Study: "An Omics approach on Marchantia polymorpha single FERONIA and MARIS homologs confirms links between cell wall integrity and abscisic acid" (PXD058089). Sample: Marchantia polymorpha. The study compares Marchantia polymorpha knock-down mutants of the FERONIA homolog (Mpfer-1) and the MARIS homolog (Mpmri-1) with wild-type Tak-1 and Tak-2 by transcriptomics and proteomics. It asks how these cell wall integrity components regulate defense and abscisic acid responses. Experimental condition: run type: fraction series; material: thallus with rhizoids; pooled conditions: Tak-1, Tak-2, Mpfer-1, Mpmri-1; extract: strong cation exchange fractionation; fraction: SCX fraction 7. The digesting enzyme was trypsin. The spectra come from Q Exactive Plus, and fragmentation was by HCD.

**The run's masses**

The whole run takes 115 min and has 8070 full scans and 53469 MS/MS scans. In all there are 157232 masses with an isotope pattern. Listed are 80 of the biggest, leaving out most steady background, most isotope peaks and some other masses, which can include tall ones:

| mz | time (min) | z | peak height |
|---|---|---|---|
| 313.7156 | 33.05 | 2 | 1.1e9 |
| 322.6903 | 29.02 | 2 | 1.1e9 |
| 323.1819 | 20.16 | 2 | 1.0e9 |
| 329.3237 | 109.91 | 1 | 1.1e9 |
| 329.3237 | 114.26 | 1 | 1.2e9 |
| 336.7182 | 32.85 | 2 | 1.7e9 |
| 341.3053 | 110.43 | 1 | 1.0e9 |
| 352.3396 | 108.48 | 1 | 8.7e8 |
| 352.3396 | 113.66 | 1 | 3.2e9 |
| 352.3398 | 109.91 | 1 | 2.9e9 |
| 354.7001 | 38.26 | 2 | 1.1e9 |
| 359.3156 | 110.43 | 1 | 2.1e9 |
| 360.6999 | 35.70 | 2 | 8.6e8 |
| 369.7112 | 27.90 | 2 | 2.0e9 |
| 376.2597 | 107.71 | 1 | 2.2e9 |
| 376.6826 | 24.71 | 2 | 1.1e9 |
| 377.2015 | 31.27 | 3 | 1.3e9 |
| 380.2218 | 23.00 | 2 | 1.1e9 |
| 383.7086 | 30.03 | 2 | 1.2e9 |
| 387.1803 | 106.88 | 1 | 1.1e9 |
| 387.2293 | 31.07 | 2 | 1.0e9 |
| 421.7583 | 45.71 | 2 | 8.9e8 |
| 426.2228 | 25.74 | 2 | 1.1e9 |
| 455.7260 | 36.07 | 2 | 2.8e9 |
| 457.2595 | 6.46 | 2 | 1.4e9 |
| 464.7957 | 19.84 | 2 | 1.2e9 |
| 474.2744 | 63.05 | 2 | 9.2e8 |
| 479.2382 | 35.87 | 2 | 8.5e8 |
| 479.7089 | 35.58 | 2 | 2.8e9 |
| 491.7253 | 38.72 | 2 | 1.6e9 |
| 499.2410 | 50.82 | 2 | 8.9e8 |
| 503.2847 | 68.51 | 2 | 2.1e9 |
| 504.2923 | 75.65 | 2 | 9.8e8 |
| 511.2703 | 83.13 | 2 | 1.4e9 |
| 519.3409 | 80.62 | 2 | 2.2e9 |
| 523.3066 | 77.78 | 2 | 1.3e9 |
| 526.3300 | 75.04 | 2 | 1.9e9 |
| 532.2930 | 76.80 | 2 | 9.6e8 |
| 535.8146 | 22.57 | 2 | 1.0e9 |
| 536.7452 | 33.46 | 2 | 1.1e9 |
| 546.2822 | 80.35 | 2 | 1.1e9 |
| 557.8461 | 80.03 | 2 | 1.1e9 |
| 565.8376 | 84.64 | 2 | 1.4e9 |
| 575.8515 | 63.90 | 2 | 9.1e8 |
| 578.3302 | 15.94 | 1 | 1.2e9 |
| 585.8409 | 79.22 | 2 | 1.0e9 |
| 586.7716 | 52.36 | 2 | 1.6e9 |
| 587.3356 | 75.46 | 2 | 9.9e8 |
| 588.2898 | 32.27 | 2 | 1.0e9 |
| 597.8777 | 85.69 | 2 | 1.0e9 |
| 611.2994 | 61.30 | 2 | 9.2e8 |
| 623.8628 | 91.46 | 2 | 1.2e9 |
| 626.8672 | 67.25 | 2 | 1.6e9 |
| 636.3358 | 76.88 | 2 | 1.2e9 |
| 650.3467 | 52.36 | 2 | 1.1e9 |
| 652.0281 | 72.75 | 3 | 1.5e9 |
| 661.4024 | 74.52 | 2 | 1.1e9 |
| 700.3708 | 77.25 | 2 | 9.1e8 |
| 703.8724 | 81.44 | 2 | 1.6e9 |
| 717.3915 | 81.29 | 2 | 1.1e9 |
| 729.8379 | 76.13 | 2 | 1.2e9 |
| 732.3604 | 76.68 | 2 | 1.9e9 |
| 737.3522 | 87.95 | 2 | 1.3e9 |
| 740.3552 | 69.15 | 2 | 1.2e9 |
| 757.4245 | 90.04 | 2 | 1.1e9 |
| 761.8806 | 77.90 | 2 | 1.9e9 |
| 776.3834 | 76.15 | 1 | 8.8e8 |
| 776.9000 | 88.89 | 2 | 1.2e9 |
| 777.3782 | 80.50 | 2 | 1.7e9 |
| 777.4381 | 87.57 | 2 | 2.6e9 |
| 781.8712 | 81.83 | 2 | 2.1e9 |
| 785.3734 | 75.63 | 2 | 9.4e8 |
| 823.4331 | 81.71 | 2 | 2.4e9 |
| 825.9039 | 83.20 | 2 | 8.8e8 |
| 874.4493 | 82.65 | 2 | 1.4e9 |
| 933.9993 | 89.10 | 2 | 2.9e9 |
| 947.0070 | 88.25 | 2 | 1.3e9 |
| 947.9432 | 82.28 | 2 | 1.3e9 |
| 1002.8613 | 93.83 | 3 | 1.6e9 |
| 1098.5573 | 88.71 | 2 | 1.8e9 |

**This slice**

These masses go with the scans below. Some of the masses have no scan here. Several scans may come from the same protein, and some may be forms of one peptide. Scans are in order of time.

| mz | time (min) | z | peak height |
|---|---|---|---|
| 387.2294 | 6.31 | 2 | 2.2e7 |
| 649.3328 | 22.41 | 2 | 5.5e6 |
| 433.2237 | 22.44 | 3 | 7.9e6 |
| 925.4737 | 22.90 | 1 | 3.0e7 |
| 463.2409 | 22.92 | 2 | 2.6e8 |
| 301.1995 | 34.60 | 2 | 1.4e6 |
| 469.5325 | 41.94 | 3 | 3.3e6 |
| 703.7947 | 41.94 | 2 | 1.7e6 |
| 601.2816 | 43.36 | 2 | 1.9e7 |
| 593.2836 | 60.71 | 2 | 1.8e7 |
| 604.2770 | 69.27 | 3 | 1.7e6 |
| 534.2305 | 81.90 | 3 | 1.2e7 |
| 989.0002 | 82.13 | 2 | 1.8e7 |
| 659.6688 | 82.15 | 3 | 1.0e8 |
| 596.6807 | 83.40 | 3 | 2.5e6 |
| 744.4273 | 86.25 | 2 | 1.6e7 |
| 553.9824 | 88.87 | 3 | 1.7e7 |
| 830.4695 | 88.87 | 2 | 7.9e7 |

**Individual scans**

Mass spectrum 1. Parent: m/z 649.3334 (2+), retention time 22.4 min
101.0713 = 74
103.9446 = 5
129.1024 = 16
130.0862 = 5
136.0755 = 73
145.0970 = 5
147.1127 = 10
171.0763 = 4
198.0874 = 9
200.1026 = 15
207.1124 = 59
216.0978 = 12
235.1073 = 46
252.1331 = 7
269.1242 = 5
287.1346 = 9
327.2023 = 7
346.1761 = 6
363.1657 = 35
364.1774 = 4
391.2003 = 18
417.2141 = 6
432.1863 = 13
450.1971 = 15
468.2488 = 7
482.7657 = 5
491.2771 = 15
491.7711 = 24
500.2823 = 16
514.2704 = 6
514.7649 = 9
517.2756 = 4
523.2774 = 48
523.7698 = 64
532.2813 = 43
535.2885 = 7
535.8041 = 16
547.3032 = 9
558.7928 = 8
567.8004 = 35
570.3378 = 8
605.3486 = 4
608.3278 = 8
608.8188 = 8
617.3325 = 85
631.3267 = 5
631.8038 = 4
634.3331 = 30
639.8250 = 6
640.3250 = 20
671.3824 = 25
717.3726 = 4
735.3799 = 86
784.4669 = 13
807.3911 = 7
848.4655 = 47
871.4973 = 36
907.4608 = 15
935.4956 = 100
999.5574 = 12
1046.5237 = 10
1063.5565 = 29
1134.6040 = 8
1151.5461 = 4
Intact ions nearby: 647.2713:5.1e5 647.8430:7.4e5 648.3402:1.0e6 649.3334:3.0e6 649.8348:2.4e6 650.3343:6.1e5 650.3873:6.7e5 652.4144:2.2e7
Peak identities: 147.1127 -> y1 | 391.2003 -> y3 | 547.3032 -> y4 | 634.3331 -> y5 | 735.3799 -> y6 | 848.4655 -> y7 | 935.4956 -> y8 | 468.2488 -> y8++ | 1063.5565 -> y9 | 532.2813 -> y9++ | 567.8004 -> y10++ | 235.1073 -> b2 | 363.1657 -> b3 | 450.1971 -> b4 | 907.4608 -> b8 | 1151.5461 -> b10 | 129.1024 -> y1-H2O | 130.0862 -> y1-NH3 | 327.2023 -> y3-CH4SO | 570.3378 -> y5-CH4SO | 671.3824 -> y6-CH4SO | 717.3726 -> y6-H2O | 784.4669 -> y7-CH4SO | 871.4973 -> y8-CH4SO | 999.5574 -> y9-CH4SO | 1046.5237 -> y9-NH3 | 500.2823 -> y9-CH4SO++ | 523.2774 -> y9-H2O++ | 523.7698 -> y9-NH3++ | 535.8041 -> y10-CH4SO++ | 558.7928 -> y10-H2O++ | 432.1863 -> b4-H2O | 207.1124 -> a2 | 617.3325 -> precursor-CH4SO++ | 640.3250 -> precursor-H2O++ | 198.0874 -> internal QS-H2O | 200.1026 -> internal AQ | 216.0978 -> internal QS | 269.1242 -> internal AQS-H2O | 287.1346 -> internal AQS | 101.0713 -> immonium Q | 136.0755 -> immonium Y
Suggested sequence: YAQSLTSRPM(ox)K
Conf.: secure, 99%

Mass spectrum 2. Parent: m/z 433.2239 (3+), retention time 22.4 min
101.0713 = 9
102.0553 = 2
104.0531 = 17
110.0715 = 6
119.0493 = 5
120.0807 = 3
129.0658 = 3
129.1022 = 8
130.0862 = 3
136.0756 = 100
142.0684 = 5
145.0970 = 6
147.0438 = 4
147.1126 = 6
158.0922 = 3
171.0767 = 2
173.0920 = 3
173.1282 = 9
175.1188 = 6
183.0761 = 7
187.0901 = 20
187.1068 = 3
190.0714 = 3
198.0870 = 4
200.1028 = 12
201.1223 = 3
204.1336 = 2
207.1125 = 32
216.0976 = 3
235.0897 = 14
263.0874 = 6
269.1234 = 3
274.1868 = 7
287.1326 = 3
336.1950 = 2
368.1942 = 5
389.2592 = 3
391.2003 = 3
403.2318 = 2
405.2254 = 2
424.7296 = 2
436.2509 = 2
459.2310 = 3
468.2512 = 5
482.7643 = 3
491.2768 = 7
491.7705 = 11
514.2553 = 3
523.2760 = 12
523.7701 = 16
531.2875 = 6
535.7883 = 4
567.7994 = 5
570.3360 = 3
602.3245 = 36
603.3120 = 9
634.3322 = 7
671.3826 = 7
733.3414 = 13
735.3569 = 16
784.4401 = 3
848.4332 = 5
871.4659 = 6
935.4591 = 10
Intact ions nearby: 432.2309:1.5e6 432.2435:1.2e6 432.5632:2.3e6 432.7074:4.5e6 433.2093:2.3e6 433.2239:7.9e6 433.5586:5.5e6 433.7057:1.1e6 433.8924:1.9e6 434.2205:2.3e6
Same neutral mass as scan 1, at another charge and at about the same time. The peaks in common include scan 1's y1, y3, y5, y8++ and y10++.
Peak identities: 147.1126 -> y1 | 391.2003 -> y3 | 634.3322 -> y5 | 368.1942 -> y6++ | 468.2512 -> y8++ | 567.7994 -> y10++ | 129.1022 -> y1-H2O | 130.0862 -> y1-NH3 | 570.3360 -> y5-CH4SO | 671.3826 -> y6-CH4SO | 336.1950 -> y6-CH4SO++ | 436.2509 -> y8-CH4SO++ | 523.2760 -> y9-H2O++ | 523.7701 -> y9-NH3++ | 207.1125 -> a2 | 173.1282 -> internal SL-CO | 198.0870 -> internal QS-H2O | 200.1028 -> internal AQ | 201.1223 -> internal SL | 216.0976 -> internal QS | 269.1234 -> internal AQS-H2O | 287.1326 -> internal AQS | 101.0713 -> immonium Q | 104.0531 -> immonium M | 136.0756 -> immonium Y
Suggested sequence: YAQSLTSRPM(ox)K
Conf.: secure, 99%

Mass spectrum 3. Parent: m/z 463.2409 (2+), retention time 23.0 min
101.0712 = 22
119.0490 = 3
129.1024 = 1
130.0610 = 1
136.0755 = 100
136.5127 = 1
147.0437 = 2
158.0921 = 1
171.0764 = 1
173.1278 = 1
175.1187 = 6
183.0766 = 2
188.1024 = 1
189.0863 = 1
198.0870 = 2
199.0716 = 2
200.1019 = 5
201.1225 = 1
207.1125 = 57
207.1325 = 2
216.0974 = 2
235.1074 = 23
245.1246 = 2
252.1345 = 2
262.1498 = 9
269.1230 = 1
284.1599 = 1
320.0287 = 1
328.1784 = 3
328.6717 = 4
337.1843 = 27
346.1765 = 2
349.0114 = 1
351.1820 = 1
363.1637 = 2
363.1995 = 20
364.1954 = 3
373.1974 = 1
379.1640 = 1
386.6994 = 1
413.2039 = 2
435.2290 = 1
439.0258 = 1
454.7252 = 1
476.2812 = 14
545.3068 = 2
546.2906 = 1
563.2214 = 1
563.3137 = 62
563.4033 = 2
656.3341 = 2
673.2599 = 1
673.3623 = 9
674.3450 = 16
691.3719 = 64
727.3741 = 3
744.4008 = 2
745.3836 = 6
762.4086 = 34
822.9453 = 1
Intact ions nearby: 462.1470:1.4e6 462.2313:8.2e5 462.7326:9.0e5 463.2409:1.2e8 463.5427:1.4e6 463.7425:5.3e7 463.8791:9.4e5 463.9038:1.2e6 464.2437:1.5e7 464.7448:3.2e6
Compared with scan 1, the neutral mass is about 372.18 Da lighter. The peaks in common include that scan's b2 and b3. Moved by the same mass: that scan's y4 to 175.1187 (y1 here), y5 to 262.1498 (y2 here), y6 to 363.1995 (y3 here), y7 to 476.2812 (y4 here), y8 to 563.3137 (y5 here).
Peak identities: 175.1187 -> y1 | 262.1498 -> y2 | 363.1995 -> y3 | 476.2812 -> y4 | 563.3137 -> y5 | 691.3719 -> y6 | 762.4086 -> y7 | 235.1074 -> b2 | 363.1637 -> b3 | 158.0921 -> y1-NH3 | 245.1246 -> y2-NH3 | 545.3068 -> y5-H2O | 546.2906 -> y5-NH3 | 673.3623 -> y6-H2O | 674.3450 -> y6-NH3 | 337.1843 -> y6-H2O++ | 744.4008 -> y7-H2O | 745.3836 -> y7-NH3 | 373.1974 -> y7-NH3++ | 207.1125 -> a2 | 454.7252 -> precursor-NH3++ | 171.0764 -> internal TS-H2O | 173.1278 -> internal SL-CO | 188.1024 -> internal QS-CO | 189.0863 -> internal TS | 198.0870 -> internal QS-H2O | 200.1019 -> internal AQ | 201.1225 -> internal SL | 216.0974 -> internal QS | 101.0712 -> immonium Q | 136.0755 -> immonium Y
Suggested sequence: YAQSLTSR
Conf.: secure, 99%

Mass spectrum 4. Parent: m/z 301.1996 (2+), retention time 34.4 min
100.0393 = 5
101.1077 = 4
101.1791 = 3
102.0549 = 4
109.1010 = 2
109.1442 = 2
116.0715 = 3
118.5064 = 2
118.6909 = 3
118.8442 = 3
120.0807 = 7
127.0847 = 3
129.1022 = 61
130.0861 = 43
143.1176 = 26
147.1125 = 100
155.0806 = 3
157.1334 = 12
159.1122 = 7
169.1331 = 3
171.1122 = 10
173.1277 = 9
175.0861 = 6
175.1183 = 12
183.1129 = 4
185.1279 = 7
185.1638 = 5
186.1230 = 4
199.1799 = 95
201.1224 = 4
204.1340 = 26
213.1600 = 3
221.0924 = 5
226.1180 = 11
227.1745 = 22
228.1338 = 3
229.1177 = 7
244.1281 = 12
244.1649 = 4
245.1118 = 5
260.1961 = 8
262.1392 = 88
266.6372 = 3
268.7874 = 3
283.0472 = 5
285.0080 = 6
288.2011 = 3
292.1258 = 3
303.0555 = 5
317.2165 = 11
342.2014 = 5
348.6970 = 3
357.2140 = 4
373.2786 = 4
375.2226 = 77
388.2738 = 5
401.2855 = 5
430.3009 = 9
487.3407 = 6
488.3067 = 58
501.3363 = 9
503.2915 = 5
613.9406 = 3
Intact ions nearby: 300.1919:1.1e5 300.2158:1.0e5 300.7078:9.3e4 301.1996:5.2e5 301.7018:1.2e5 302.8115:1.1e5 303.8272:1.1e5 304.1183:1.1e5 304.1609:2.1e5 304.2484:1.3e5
Peak identities: no ion series assigned
Suggested sequence: no peptide assigned

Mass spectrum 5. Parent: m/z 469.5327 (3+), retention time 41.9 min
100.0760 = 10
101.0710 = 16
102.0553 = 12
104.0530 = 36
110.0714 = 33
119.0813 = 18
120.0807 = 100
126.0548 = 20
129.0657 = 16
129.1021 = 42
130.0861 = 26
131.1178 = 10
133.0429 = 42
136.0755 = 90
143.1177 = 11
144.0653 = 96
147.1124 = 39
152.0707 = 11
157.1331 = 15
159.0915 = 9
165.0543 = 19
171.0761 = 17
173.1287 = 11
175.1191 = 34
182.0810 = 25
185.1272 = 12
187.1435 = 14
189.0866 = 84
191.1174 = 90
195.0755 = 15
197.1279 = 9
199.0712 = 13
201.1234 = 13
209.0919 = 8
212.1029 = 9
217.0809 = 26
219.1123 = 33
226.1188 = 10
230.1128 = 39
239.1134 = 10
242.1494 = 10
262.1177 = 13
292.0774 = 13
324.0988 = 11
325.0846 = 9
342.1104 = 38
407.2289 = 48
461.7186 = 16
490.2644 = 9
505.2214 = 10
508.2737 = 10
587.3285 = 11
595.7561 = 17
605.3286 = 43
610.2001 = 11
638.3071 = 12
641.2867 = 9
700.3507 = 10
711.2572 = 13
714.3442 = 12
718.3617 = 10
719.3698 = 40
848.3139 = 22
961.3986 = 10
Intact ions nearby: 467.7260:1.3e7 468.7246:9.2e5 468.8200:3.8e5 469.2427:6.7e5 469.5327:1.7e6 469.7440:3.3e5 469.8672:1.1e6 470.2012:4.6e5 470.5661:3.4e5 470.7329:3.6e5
Peak identities: 182.0810 -> y1 | 342.1104 -> y2 | 711.2572 -> y5 | 848.3139 -> y6 | 961.3986 -> y7 | 595.7561 -> y9++ | 217.0809 -> b2 | 324.0988 -> y2-H2O | 199.0712 -> b2-H2O | 189.0866 -> a2 | 101.0710 -> immonium Q | 104.0530 -> immonium M | 110.0714 -> immonium H | 133.0429 -> immonium C(cam) | 136.0755 -> immonium Y
Suggested sequence: DTTQIHTHMC(cam)Y
Conf.: secure, 98%

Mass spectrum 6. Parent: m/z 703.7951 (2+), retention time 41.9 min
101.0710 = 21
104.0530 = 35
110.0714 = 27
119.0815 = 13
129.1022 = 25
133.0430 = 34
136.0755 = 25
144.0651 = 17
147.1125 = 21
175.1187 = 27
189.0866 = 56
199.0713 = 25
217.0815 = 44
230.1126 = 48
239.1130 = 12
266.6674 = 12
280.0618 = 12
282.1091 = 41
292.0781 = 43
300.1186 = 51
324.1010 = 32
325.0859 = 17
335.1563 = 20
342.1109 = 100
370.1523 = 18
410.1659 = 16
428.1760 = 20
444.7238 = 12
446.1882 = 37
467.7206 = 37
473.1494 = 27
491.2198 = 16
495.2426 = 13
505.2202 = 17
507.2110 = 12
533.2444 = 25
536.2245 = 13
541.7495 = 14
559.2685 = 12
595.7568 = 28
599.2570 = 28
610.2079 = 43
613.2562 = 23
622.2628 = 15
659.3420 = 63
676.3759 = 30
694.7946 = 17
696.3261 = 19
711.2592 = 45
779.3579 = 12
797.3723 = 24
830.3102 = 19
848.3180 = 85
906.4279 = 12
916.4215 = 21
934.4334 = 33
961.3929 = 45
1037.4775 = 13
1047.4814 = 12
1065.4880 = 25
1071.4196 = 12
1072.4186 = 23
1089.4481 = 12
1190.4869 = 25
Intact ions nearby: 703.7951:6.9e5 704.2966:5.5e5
The same neutral mass as scan 5, in a different charge state and at about the same time. The peaks in common include scan 5's b2, y2, y5, y6, y7 and y9++.
Peak identities: 342.1109 -> y2 | 473.1494 -> y3 | 610.2079 -> y4 | 711.2592 -> y5 | 848.3180 -> y6 | 961.3929 -> y7 | 1089.4481 -> y8 | 1190.4869 -> y9 | 595.7568 -> y9++ | 217.0815 -> b2 | 446.1882 -> b4 | 559.2685 -> b5 | 696.3261 -> b6 | 797.3723 -> b7 | 934.4334 -> b8 | 467.7206 -> b8++ | 1065.4880 -> b9 | 533.2444 -> b9++ | 613.2562 -> b10++ | 324.1010 -> y2-H2O | 830.3102 -> y6-H2O | 1072.4186 -> y8-NH3 | 536.2245 -> y8-H2O++ | 199.0713 -> b2-H2O | 300.1186 -> b3-H2O | 428.1760 -> b4-H2O | 779.3579 -> b7-H2O | 916.4215 -> b8-H2O | 1047.4814 -> b9-H2O | 189.0866 -> a2 | 1037.4775 -> a9 | 694.7946 -> precursor-H2O++ | 230.1126 -> internal TQ | 239.1130 -> internal HT | 292.0781 -> internal MC(cam) | 370.1523 -> internal THM | 507.2110 -> internal HTHM | 101.0710 -> immonium Q | 104.0530 -> immonium M | 110.0714 -> immonium H | 133.0430 -> immonium C(cam) | 136.0755 -> immonium Y
Suggested sequence: DTTQIHTHMC(cam)Y
Conf.: secure, 99%

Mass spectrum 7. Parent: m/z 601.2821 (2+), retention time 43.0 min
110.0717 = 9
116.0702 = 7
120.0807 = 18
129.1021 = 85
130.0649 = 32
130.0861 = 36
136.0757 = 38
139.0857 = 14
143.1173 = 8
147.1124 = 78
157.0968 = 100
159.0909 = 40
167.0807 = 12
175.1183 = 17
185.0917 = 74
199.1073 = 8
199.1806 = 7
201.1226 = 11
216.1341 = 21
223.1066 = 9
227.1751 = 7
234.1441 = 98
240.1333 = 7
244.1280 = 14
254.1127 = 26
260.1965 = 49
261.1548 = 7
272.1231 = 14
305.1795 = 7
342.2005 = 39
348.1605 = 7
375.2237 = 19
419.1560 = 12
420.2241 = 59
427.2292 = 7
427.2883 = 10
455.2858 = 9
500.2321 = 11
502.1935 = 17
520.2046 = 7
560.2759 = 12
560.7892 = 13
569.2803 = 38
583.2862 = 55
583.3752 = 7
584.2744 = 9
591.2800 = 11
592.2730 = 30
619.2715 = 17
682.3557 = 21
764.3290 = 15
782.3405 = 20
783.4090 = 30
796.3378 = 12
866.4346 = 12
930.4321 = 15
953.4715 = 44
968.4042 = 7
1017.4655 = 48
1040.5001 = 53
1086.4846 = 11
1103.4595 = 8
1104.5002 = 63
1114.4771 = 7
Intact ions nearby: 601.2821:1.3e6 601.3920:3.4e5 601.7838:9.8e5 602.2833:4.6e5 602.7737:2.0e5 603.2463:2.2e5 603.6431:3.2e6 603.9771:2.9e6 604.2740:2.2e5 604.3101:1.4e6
Peak identities: 147.1124 -> y1 | 234.1441 -> y2 | 420.2241 -> y3 | 583.2862 -> y4 | 682.3557 -> y5 | 783.4090 -> y6 | 930.4321 -> y7 | 1017.4655 -> y8 | 1104.5002 -> y9 | 185.0917 -> b2 | 272.1231 -> b3 | 419.1560 -> b4 | 520.2046 -> b5 | 619.2715 -> b6 | 782.3405 -> b7 | 968.4042 -> b8 | 129.1021 -> y1-H2O | 130.0861 -> y1-NH3 | 216.1341 -> y2-H2O | 866.4346 -> y7-CH4SO | 953.4715 -> y8-CH4SO | 500.2321 -> y8-H2O++ | 1040.5001 -> y9-CH4SO | 1086.4846 -> y9-H2O | 167.0807 -> b2-H2O | 254.1127 -> b3-H2O | 502.1935 -> b5-H2O | 764.3290 -> b7-H2O | 157.0968 -> a2 | 244.1280 -> a3 | 591.2800 -> a6 | 569.2803 -> precursor-CH4SO++ | 592.2730 -> precursor-H2O++ | 201.1226 -> internal TV | 348.1605 -> internal M(ox)TV | 136.0757 -> immonium Y | 159.0909 -> immonium W
Suggested sequence: PSSM(ox)TVYWSK
Conf.: secure, 99%

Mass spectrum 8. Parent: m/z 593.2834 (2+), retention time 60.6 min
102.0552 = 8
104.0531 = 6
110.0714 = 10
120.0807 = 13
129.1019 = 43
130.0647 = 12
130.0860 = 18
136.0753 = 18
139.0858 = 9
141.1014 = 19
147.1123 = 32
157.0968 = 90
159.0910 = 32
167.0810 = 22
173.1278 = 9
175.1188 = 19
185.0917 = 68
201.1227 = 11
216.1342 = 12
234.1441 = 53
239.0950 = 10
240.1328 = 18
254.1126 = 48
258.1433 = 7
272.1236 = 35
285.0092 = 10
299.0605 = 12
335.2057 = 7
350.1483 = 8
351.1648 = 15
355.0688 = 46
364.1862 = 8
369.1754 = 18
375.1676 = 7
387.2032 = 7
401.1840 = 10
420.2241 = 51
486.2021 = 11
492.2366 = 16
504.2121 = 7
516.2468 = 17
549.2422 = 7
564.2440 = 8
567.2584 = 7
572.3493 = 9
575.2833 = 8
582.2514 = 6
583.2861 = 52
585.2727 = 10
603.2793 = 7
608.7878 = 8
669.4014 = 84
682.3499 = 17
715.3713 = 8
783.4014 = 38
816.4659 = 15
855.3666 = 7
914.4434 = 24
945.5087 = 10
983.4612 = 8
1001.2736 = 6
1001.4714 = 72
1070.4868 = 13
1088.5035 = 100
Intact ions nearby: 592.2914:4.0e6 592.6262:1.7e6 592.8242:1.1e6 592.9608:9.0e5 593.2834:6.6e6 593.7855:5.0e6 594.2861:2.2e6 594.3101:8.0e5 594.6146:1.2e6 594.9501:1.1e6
Relative to scan 7, this peptide measures about 16.00 Da lighter. The peaks in common include scan 7's b2, b3, y1, y2, y3, y4, y5 and y6. Moved by the same mass: scan 7's b5 to 504.2121, b6 to 603.2793, y7 to 914.4434, y8 to 1001.4714, y9 to 1088.5035.
Peak identities: 147.1123 -> y1 | 234.1441 -> y2 | 420.2241 -> y3 | 583.2861 -> y4 | 682.3499 -> y5 | 783.4014 -> y6 | 914.4434 -> y7 | 1001.4714 -> y8 | 1088.5035 -> y9 | 185.0917 -> b2 | 272.1236 -> b3 | 504.2121 -> b5 | 603.2793 -> b6 | 129.1019 -> y1-H2O | 130.0860 -> y1-NH3 | 216.1342 -> y2-H2O | 983.4612 -> y8-H2O | 492.2366 -> y8-H2O++ | 1070.4868 -> y9-H2O | 167.0810 -> b2-H2O | 254.1126 -> b3-H2O | 486.2021 -> b5-H2O | 585.2727 -> b6-H2O | 157.0968 -> a2 | 575.2833 -> a6 | 173.1278 -> internal TV-CO | 201.1227 -> internal TV | 350.1483 -> internal YW | 364.1862 -> internal TVY | 104.0531 -> immonium M | 136.0753 -> immonium Y | 159.0910 -> immonium W
Suggested sequence: PSSMTVYWSK
Conf.: secure, 99%

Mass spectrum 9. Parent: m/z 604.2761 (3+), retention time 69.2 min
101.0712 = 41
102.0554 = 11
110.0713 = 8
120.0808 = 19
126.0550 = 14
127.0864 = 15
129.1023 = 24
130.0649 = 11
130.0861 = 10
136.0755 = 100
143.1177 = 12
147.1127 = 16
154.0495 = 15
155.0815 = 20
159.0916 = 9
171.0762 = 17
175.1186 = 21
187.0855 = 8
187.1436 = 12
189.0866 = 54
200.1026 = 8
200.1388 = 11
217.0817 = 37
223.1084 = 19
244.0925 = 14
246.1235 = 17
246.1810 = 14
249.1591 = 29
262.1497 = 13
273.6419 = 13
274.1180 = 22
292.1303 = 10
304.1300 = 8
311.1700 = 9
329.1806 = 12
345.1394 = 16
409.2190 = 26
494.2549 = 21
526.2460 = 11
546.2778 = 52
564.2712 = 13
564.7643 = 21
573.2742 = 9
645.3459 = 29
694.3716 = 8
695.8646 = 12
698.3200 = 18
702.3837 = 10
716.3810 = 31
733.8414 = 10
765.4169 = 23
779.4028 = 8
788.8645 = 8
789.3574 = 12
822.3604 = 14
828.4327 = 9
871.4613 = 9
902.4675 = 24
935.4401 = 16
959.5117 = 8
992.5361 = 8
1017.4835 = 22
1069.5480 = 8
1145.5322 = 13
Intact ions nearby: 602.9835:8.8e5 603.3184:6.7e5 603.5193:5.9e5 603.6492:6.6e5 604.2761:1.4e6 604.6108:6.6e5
Peak identities: 175.1186 -> y1 | 409.2190 -> y3 | 546.2778 -> y4 | 273.6419 -> y4++ | 645.3459 -> y5 | 716.3810 -> y6 | 902.4675 -> y7 | 1017.4835 -> y8 | 1145.5322 -> y9 | 573.2742 -> y9++ | 698.3200 -> y11++ | 733.8414 -> y12++ | 217.0817 -> b2 | 345.1394 -> b3 | 564.2712 -> y9-H2O++ | 564.7643 -> y9-NH3++ | 788.8645 -> y13-H2O++ | 789.3574 -> y13-NH3++ | 189.0866 -> a2 | 200.1026 -> internal QA | 244.0925 -> internal QD | 292.1303 -> internal YQ | 101.0712 -> immonium Q | 102.0554 -> immonium E | 110.0713 -> immonium H | 120.0808 -> immonium F | 136.0755 -> immonium Y | 159.0916 -> immonium W
Suggested sequence: SEQASYQDWAVHSFR
Conf.: secure, 99%

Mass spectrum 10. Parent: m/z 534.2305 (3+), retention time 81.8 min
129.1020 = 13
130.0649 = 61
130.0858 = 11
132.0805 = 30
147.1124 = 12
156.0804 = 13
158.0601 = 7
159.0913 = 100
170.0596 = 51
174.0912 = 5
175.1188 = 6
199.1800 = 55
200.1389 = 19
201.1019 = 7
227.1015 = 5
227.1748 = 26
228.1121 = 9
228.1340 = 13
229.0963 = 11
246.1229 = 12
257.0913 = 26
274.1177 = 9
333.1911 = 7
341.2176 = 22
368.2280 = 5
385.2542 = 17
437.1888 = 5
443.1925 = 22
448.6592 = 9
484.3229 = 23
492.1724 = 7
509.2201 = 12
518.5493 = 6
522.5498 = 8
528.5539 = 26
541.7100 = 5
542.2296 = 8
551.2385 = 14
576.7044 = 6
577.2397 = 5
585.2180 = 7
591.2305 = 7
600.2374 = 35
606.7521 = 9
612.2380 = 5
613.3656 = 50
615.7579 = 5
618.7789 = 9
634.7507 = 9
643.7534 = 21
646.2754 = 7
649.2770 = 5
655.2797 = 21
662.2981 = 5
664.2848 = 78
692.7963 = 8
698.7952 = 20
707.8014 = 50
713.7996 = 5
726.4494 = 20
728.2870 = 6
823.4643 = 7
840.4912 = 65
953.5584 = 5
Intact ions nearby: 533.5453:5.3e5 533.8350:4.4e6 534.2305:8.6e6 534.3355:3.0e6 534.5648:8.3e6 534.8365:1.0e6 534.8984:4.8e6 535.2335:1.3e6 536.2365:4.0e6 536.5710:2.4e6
Peak identities: no ion series assigned
Suggested sequence: no reliable match
Several fragments fit a peptide of similar m/z: LLNIEVPLR (2+, m/z 533.84): 175.1188 -> y1 | 227.1748 -> b2 | 341.2176 -> b3 | 385.2542 -> y3 | 484.3229 -> y4 | 613.3656 -> y5 | 726.4494 -> y6 | 840.4912 -> y7

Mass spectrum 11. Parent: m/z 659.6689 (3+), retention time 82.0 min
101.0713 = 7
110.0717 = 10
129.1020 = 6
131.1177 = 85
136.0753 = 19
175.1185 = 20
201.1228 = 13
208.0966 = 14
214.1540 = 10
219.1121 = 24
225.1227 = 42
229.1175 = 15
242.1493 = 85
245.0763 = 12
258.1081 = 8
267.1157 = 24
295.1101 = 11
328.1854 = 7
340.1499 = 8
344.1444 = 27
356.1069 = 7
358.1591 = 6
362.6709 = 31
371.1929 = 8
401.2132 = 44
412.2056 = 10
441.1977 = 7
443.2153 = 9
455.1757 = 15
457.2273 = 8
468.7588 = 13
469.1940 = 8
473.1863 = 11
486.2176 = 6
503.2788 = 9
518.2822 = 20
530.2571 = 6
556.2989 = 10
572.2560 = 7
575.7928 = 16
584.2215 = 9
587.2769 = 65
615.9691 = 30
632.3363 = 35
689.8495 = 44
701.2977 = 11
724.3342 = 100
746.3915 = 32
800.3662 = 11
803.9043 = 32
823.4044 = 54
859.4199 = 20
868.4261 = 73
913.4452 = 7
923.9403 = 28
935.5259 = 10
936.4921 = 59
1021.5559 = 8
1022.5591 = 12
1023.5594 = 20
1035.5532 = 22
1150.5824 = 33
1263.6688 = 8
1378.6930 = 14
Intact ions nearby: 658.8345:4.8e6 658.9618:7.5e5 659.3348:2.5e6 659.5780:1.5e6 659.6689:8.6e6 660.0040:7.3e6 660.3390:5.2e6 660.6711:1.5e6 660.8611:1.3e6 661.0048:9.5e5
Peak identities: 175.1185 -> y1 | 401.2132 -> y3 | 530.2571 -> y4 | 587.2769 -> y5 | 724.3342 -> y6 | 362.6709 -> y6++ | 823.4044 -> y7 | 412.2056 -> y7++ | 936.4921 -> y8 | 1035.5532 -> y9 | 518.2822 -> y9++ | 1150.5824 -> y10 | 575.7928 -> y10++ | 1263.6688 -> y11 | 632.3363 -> y11++ | 1378.6930 -> y12 | 689.8495 -> y12++ | 746.3915 -> y13++ | 803.9043 -> y14++ | 868.4261 -> y15++ | 242.1493 -> b2 | 371.1929 -> b3 | 486.2176 -> b4 | 859.4199 -> y15-H2O++ | 923.9403 -> y16-NH3++ | 225.1227 -> b2-NH3 | 469.1940 -> b4-NH3 | 214.1540 -> a2 | 201.1228 -> internal DL-CO | 229.1175 -> internal DL | 245.0763 -> internal ED | 258.1081 -> internal QE | 328.1854 -> internal LDV | 340.1499 -> internal EDL-H2O | 344.1444 -> internal DLD | 358.1591 -> internal EDL | 443.2153 -> internal DLDV | 457.2273 -> internal DLDL | 473.1863 -> internal EDLD | 101.0713 -> immonium Q | 110.0717 -> immonium H
Suggested sequence: LQEDLDLDVLVHGEPER
Conf.: secure, 99%

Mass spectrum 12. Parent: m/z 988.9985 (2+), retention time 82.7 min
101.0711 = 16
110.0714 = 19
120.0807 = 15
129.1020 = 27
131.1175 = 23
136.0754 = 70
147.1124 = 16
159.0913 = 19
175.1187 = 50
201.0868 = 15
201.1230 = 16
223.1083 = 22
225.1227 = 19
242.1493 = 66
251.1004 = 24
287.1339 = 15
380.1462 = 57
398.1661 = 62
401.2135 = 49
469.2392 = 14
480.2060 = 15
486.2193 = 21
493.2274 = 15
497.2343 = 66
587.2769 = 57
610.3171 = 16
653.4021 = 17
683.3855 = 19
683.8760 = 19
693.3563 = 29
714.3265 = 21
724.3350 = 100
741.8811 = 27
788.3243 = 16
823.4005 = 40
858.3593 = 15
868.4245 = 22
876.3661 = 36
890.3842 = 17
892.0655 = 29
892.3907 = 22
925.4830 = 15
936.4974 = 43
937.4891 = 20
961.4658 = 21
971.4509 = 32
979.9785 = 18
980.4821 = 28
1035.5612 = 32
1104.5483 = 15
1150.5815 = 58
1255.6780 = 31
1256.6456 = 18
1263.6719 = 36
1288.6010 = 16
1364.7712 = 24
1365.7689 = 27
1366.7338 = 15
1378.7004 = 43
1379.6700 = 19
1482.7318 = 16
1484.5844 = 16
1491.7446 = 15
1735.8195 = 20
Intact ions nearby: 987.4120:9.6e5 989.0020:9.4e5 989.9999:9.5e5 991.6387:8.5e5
Same neutral mass as scan 11, at another charge. The peaks in common include scan 11's y6, y7, y8, y9, y10, y11, y12 and y15++.
Peak identities: 175.1187 -> y1 | 401.2135 -> y3 | 587.2769 -> y5 | 724.3350 -> y6 | 823.4005 -> y7 | 936.4974 -> y8 | 1035.5612 -> y9 | 1150.5815 -> y10 | 1263.6719 -> y11 | 1378.7004 -> y12 | 868.4245 -> y15++ | 242.1493 -> b2 | 486.2193 -> b4 | 714.3265 -> b6 | 287.1339 -> y2-NH3 | 225.1227 -> b2-NH3 | 979.9785 -> precursor-H2O++ | 980.4821 -> precursor-NH3++ | 101.0711 -> immonium Q | 110.0714 -> immonium H
Suggested sequence: LQEDLDLDVLVHGEPER
Conf.: secure, 99%

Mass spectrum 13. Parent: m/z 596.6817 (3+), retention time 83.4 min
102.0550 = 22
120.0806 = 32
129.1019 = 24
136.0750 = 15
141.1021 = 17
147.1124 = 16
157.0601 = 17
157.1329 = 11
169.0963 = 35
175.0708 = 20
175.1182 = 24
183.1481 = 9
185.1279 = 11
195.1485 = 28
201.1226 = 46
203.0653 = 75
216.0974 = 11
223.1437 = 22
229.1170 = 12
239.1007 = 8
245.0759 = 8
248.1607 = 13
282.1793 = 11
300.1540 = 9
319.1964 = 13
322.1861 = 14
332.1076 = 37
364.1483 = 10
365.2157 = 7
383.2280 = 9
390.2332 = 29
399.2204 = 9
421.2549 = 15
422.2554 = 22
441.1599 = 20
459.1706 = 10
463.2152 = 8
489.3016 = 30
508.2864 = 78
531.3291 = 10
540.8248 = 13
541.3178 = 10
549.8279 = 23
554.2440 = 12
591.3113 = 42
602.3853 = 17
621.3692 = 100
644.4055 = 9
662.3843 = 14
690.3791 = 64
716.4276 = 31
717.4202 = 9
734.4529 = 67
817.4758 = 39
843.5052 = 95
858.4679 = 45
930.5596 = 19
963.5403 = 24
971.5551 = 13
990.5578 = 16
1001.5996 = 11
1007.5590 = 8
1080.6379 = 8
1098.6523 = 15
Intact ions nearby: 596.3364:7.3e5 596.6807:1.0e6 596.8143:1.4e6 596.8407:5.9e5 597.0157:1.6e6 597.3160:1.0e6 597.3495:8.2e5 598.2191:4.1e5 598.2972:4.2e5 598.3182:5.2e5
Peak identities: 147.1124 -> y1 | 248.1607 -> y2 | 319.1964 -> y3 | 390.2332 -> y4 | 489.3016 -> y5 | 602.3853 -> y6 | 716.4276 -> y7 | 817.4758 -> y8 | 930.5596 -> y9 | 1001.5996 -> y10 | 1098.6523 -> y11 | 549.8279 -> y11++ | 591.3113 -> b5 | 690.3791 -> b6 | 858.4679 -> b8 | 971.5551 -> b9 | 129.1019 -> y1-H2O | 1080.6379 -> y11-H2O | 540.8248 -> y11-H2O++ | 541.3178 -> y11-NH3++ | 662.3843 -> a6 | 282.1793 -> internal PAL | 300.1540 -> internal AEV | 364.1483 -> internal YAE | 383.2280 -> internal PALT | 399.2204 -> internal AEVV | 463.2152 -> internal YAEV | 102.0550 -> immonium E | 136.0750 -> immonium Y
Suggested sequence: KYAEVVPALTNLVAATK
Conf.: secure, 99%

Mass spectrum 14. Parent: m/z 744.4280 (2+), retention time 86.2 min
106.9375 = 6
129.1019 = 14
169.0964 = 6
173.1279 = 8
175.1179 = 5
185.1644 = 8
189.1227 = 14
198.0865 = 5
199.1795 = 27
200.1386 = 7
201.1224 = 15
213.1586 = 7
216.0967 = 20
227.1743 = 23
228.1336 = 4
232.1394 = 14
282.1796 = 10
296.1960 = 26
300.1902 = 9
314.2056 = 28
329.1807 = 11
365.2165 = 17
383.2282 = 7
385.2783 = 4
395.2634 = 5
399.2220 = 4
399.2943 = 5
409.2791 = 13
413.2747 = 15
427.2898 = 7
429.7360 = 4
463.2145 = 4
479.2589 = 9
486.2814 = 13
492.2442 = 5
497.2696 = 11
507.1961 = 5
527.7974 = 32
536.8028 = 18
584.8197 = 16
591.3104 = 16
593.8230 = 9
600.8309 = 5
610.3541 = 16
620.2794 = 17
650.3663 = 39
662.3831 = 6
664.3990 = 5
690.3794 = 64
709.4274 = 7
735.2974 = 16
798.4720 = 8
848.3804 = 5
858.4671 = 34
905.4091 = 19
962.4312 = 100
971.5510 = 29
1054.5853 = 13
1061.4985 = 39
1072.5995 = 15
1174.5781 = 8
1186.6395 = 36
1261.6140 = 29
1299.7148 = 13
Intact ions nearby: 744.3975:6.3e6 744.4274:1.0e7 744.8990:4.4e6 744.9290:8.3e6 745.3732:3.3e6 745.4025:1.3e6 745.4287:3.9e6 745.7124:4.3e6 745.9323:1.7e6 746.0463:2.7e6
Against scan 13, the neutral mass is about 300.18 Da lighter. Shared peaks include scan 13's b5, b6, b8 and b9. Moved by the same mass: that scan's y5 to 189.1227 (y2 here), y11 to 798.4720 (y8 here).
Peak identities: 189.1227 -> y2 | 798.4720 -> y8 | 492.2442 -> b4 | 591.3104 -> b5 | 690.3794 -> b6 | 858.4671 -> b8 | 429.7360 -> b8++ | 971.5510 -> b9 | 486.2814 -> b9++ | 1072.5995 -> b10 | 536.8028 -> b10++ | 1186.6395 -> b11 | 593.8230 -> b11++ | 1299.7148 -> b12 | 650.3663 -> b12++ | 399.2220 -> y4-NH3 | 1054.5853 -> b10-H2O | 527.7974 -> b10-H2O++ | 584.8197 -> b11-H2O++ | 662.3831 -> a6 | 282.1796 -> internal PAL | 296.1960 -> internal VVP | 329.1807 -> internal LTN | 383.2282 -> internal PALT | 463.2145 -> internal YAEV | 497.2696 -> internal PALTN | 610.3541 -> internal PALTNL
Suggested sequence: KYAEVVPALTNLVA
Conf.: secure, 99%

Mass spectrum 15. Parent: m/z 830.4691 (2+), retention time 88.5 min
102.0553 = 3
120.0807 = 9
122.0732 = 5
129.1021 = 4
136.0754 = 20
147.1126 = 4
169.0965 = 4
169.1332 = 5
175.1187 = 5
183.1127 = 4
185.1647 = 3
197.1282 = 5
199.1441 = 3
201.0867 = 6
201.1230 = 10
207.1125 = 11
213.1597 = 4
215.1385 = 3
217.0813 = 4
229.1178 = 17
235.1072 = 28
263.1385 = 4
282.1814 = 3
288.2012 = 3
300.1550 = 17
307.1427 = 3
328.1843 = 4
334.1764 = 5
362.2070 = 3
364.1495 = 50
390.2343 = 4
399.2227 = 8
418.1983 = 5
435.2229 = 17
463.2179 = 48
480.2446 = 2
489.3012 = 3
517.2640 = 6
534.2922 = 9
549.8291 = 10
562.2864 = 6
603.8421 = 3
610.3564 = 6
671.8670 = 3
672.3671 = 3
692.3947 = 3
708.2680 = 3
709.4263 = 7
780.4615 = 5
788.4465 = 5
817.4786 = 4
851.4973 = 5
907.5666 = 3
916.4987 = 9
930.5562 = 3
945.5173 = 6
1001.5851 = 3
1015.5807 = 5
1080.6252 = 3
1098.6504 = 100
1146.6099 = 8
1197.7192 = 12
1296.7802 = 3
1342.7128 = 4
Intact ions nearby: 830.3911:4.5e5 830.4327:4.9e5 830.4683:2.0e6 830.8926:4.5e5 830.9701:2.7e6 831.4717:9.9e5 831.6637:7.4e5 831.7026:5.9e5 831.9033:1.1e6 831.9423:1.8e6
Against scan 13, this peptide measures about 128.10 Da lighter. The peaks in common include that scan's y1, y4, y5, y8, y9, y11 and y11++. Shifted by that mass: that scan's b5 to 463.2179 (b4 here), b6 to 562.2864 (b5 here).
Peak identities: 147.1126 -> y1 | 390.2343 -> y4 | 489.3012 -> y5 | 817.4786 -> y8 | 930.5562 -> y9 | 1098.6504 -> y11 | 549.8291 -> y11++ | 1197.7192 -> y12 | 1296.7802 -> y13 | 235.1072 -> b2 | 364.1495 -> b3 | 463.2179 -> b4 | 562.2864 -> b5 | 129.1021 -> y1-H2O | 207.1125 -> a2 | 435.2229 -> a4 | 534.2922 -> a5 | 169.0965 -> internal PA | 169.1332 -> internal VP-CO | 185.1647 -> internal LV-CO | 197.1282 -> internal VP | 199.1441 -> internal VV | 201.0867 -> internal AE | 201.1230 -> internal EV-CO | 213.1597 -> internal LV | 215.1385 -> internal LT | 229.1178 -> internal EV | 282.1814 -> internal PAL | 300.1550 -> internal AEV | 328.1843 -> internal EVV | 399.2227 -> internal AEVV | 610.3564 -> internal PALTNL | 102.0553 -> immonium E | 136.0754 -> immonium Y
Suggested sequence: YAEVVPALTNLVAATK
Conf.: secure, 99%

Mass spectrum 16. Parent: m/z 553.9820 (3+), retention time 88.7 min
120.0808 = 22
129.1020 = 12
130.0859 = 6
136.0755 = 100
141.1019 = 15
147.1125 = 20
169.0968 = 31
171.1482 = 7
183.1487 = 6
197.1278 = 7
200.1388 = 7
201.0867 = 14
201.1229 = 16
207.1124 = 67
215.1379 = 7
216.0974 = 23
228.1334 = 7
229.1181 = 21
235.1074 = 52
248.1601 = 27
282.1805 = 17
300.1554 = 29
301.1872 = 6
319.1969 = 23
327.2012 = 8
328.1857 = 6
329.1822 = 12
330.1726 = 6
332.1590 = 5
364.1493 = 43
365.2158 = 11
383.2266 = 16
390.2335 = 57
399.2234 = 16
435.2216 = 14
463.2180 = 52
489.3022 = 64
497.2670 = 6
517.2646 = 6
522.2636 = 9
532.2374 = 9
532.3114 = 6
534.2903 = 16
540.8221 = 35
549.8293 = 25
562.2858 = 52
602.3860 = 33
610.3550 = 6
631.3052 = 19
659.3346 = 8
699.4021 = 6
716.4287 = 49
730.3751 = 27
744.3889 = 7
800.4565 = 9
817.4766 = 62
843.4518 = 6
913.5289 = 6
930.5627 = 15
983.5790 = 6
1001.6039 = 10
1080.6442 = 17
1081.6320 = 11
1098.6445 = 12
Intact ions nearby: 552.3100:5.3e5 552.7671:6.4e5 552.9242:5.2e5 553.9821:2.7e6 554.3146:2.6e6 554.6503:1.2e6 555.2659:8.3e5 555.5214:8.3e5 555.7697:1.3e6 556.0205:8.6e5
The same neutral mass as scan 15, at another charge and at about the same time. Recurring here: scan 15's b5, y1, y4, y5, y8, y9, y11 and y11++.
Peak identities: 147.1125 -> y1 | 248.1601 -> y2 | 319.1969 -> y3 | 390.2335 -> y4 | 489.3022 -> y5 | 602.3860 -> y6 | 716.4287 -> y7 | 817.4766 -> y8 | 930.5627 -> y9 | 1001.6039 -> y10 | 1098.6445 -> y11 | 549.8293 -> y11++ | 235.1074 -> b2 | 364.1493 -> b3 | 463.2180 -> b4 | 562.2858 -> b5 | 659.3346 -> b6 | 730.3751 -> b7 | 843.4518 -> b8 | 129.1020 -> y1-H2O | 130.0859 -> y1-NH3 | 301.1872 -> y3-H2O | 699.4021 -> y7-NH3 | 800.4565 -> y8-NH3 | 913.5289 -> y9-NH3 | 983.5790 -> y10-H2O | 1080.6442 -> y11-H2O | 1081.6320 -> y11-NH3 | 540.8221 -> y11-H2O++ | 207.1124 -> a2 | 435.2216 -> a4 | 534.2903 -> a5 | 141.1019 -> internal PA-CO | 169.0968 -> internal PA | 197.1278 -> internal VP | 200.1388 -> internal NL-CO | 201.0867 -> internal AE | 201.1229 -> internal EV-CO | 215.1379 -> internal LT | 216.0974 -> internal TN | 228.1334 -> internal NL | 229.1181 -> internal EV | 282.1805 -> internal PAL | 300.1554 -> internal AEV | 327.2012 -> internal NLV | 328.1857 -> internal EVV | 329.1822 -> internal LTN | 383.2266 -> internal PALT | 399.2234 -> internal AEVV | 497.2670 -> internal PALTN | 610.3550 -> internal PALTNL | 136.0755 -> immonium Y
Suggested sequence: YAEVVPALTNLVAATK
Conf.: secure, 99%

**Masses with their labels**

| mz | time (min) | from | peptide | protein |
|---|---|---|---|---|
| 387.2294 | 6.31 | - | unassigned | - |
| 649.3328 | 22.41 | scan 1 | YAQSLTSRPM(ox)K | 5-methyltetrahydropteroyltriglutamate--homocysteine S-methyltransferase (A0AAF6ALH6) |
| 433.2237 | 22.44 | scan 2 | YAQSLTSRPM(ox)K | 5-methyltetrahydropteroyltriglutamate--homocysteine S-methyltransferase (A0AAF6ALH6) |
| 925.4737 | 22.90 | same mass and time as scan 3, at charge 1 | YAQSLTSR | 5-methyltetrahydropteroyltriglutamate--homocysteine S-methyltransferase (A0AAF6ALH6) |
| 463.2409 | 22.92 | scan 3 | YAQSLTSR | 5-methyltetrahydropteroyltriglutamate--homocysteine S-methyltransferase (A0AAF6ALH6) |
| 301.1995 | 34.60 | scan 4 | unassigned | - |
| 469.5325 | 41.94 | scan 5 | DTTQIHTHMC(cam)Y | 5-methyltetrahydropteroyltriglutamate--homocysteine S-methyltransferase (A0AAF6ALH6) |
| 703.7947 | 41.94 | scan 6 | DTTQIHTHMC(cam)Y | 5-methyltetrahydropteroyltriglutamate--homocysteine S-methyltransferase (A0AAF6ALH6) |
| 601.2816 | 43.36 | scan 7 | PSSM(ox)TVYWSK | 5-methyltetrahydropteroyltriglutamate--homocysteine S-methyltransferase (A0AAF6ALH6) |
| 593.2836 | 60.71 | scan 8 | PSSMTVYWSK | 5-methyltetrahydropteroyltriglutamate--homocysteine S-methyltransferase (A0AAF6ALH6) |
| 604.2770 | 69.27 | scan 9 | SEQASYQDWAVHSFR | 5-methyltetrahydropteroyltriglutamate--homocysteine S-methyltransferase (A0AAF6ALH6) |
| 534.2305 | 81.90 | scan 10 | unassigned | - |
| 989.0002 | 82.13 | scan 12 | LQEDLDLDVLVHGEPER | 5-methyltetrahydropteroyltriglutamate--homocysteine S-methyltransferase (A0AAF6ALH6) |
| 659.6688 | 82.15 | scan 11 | LQEDLDLDVLVHGEPER | 5-methyltetrahydropteroyltriglutamate--homocysteine S-methyltransferase (A0AAF6ALH6) |
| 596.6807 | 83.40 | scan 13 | KYAEVVPALTNLVAATK | 5-methyltetrahydropteroyltriglutamate--homocysteine S-methyltransferase (A0AAF6ALH6) |
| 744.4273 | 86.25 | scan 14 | KYAEVVPALTNLVA | 5-methyltetrahydropteroyltriglutamate--homocysteine S-methyltransferase (A0AAF6ALH6) |
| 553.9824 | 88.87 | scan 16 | YAEVVPALTNLVAATK | 5-methyltetrahydropteroyltriglutamate--homocysteine S-methyltransferase (A0AAF6ALH6) |
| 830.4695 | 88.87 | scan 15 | YAEVVPALTNLVAATK | 5-methyltetrahydropteroyltriglutamate--homocysteine S-methyltransferase (A0AAF6ALH6) |

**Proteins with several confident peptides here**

- Scans 1, 2, 3, 5, 6, 7, 8, 9, 11, 12, 13, 14, 15 and 16: 9 peptides of 5-methyltetrahydropteroyltriglutamate--homocysteine S-methyltransferase (Mp_1g04570, A0AAF6ALH6). These scans cover residues 557-573, 615-635, 698-712, 720-730 and 819-835 of its 845 residues.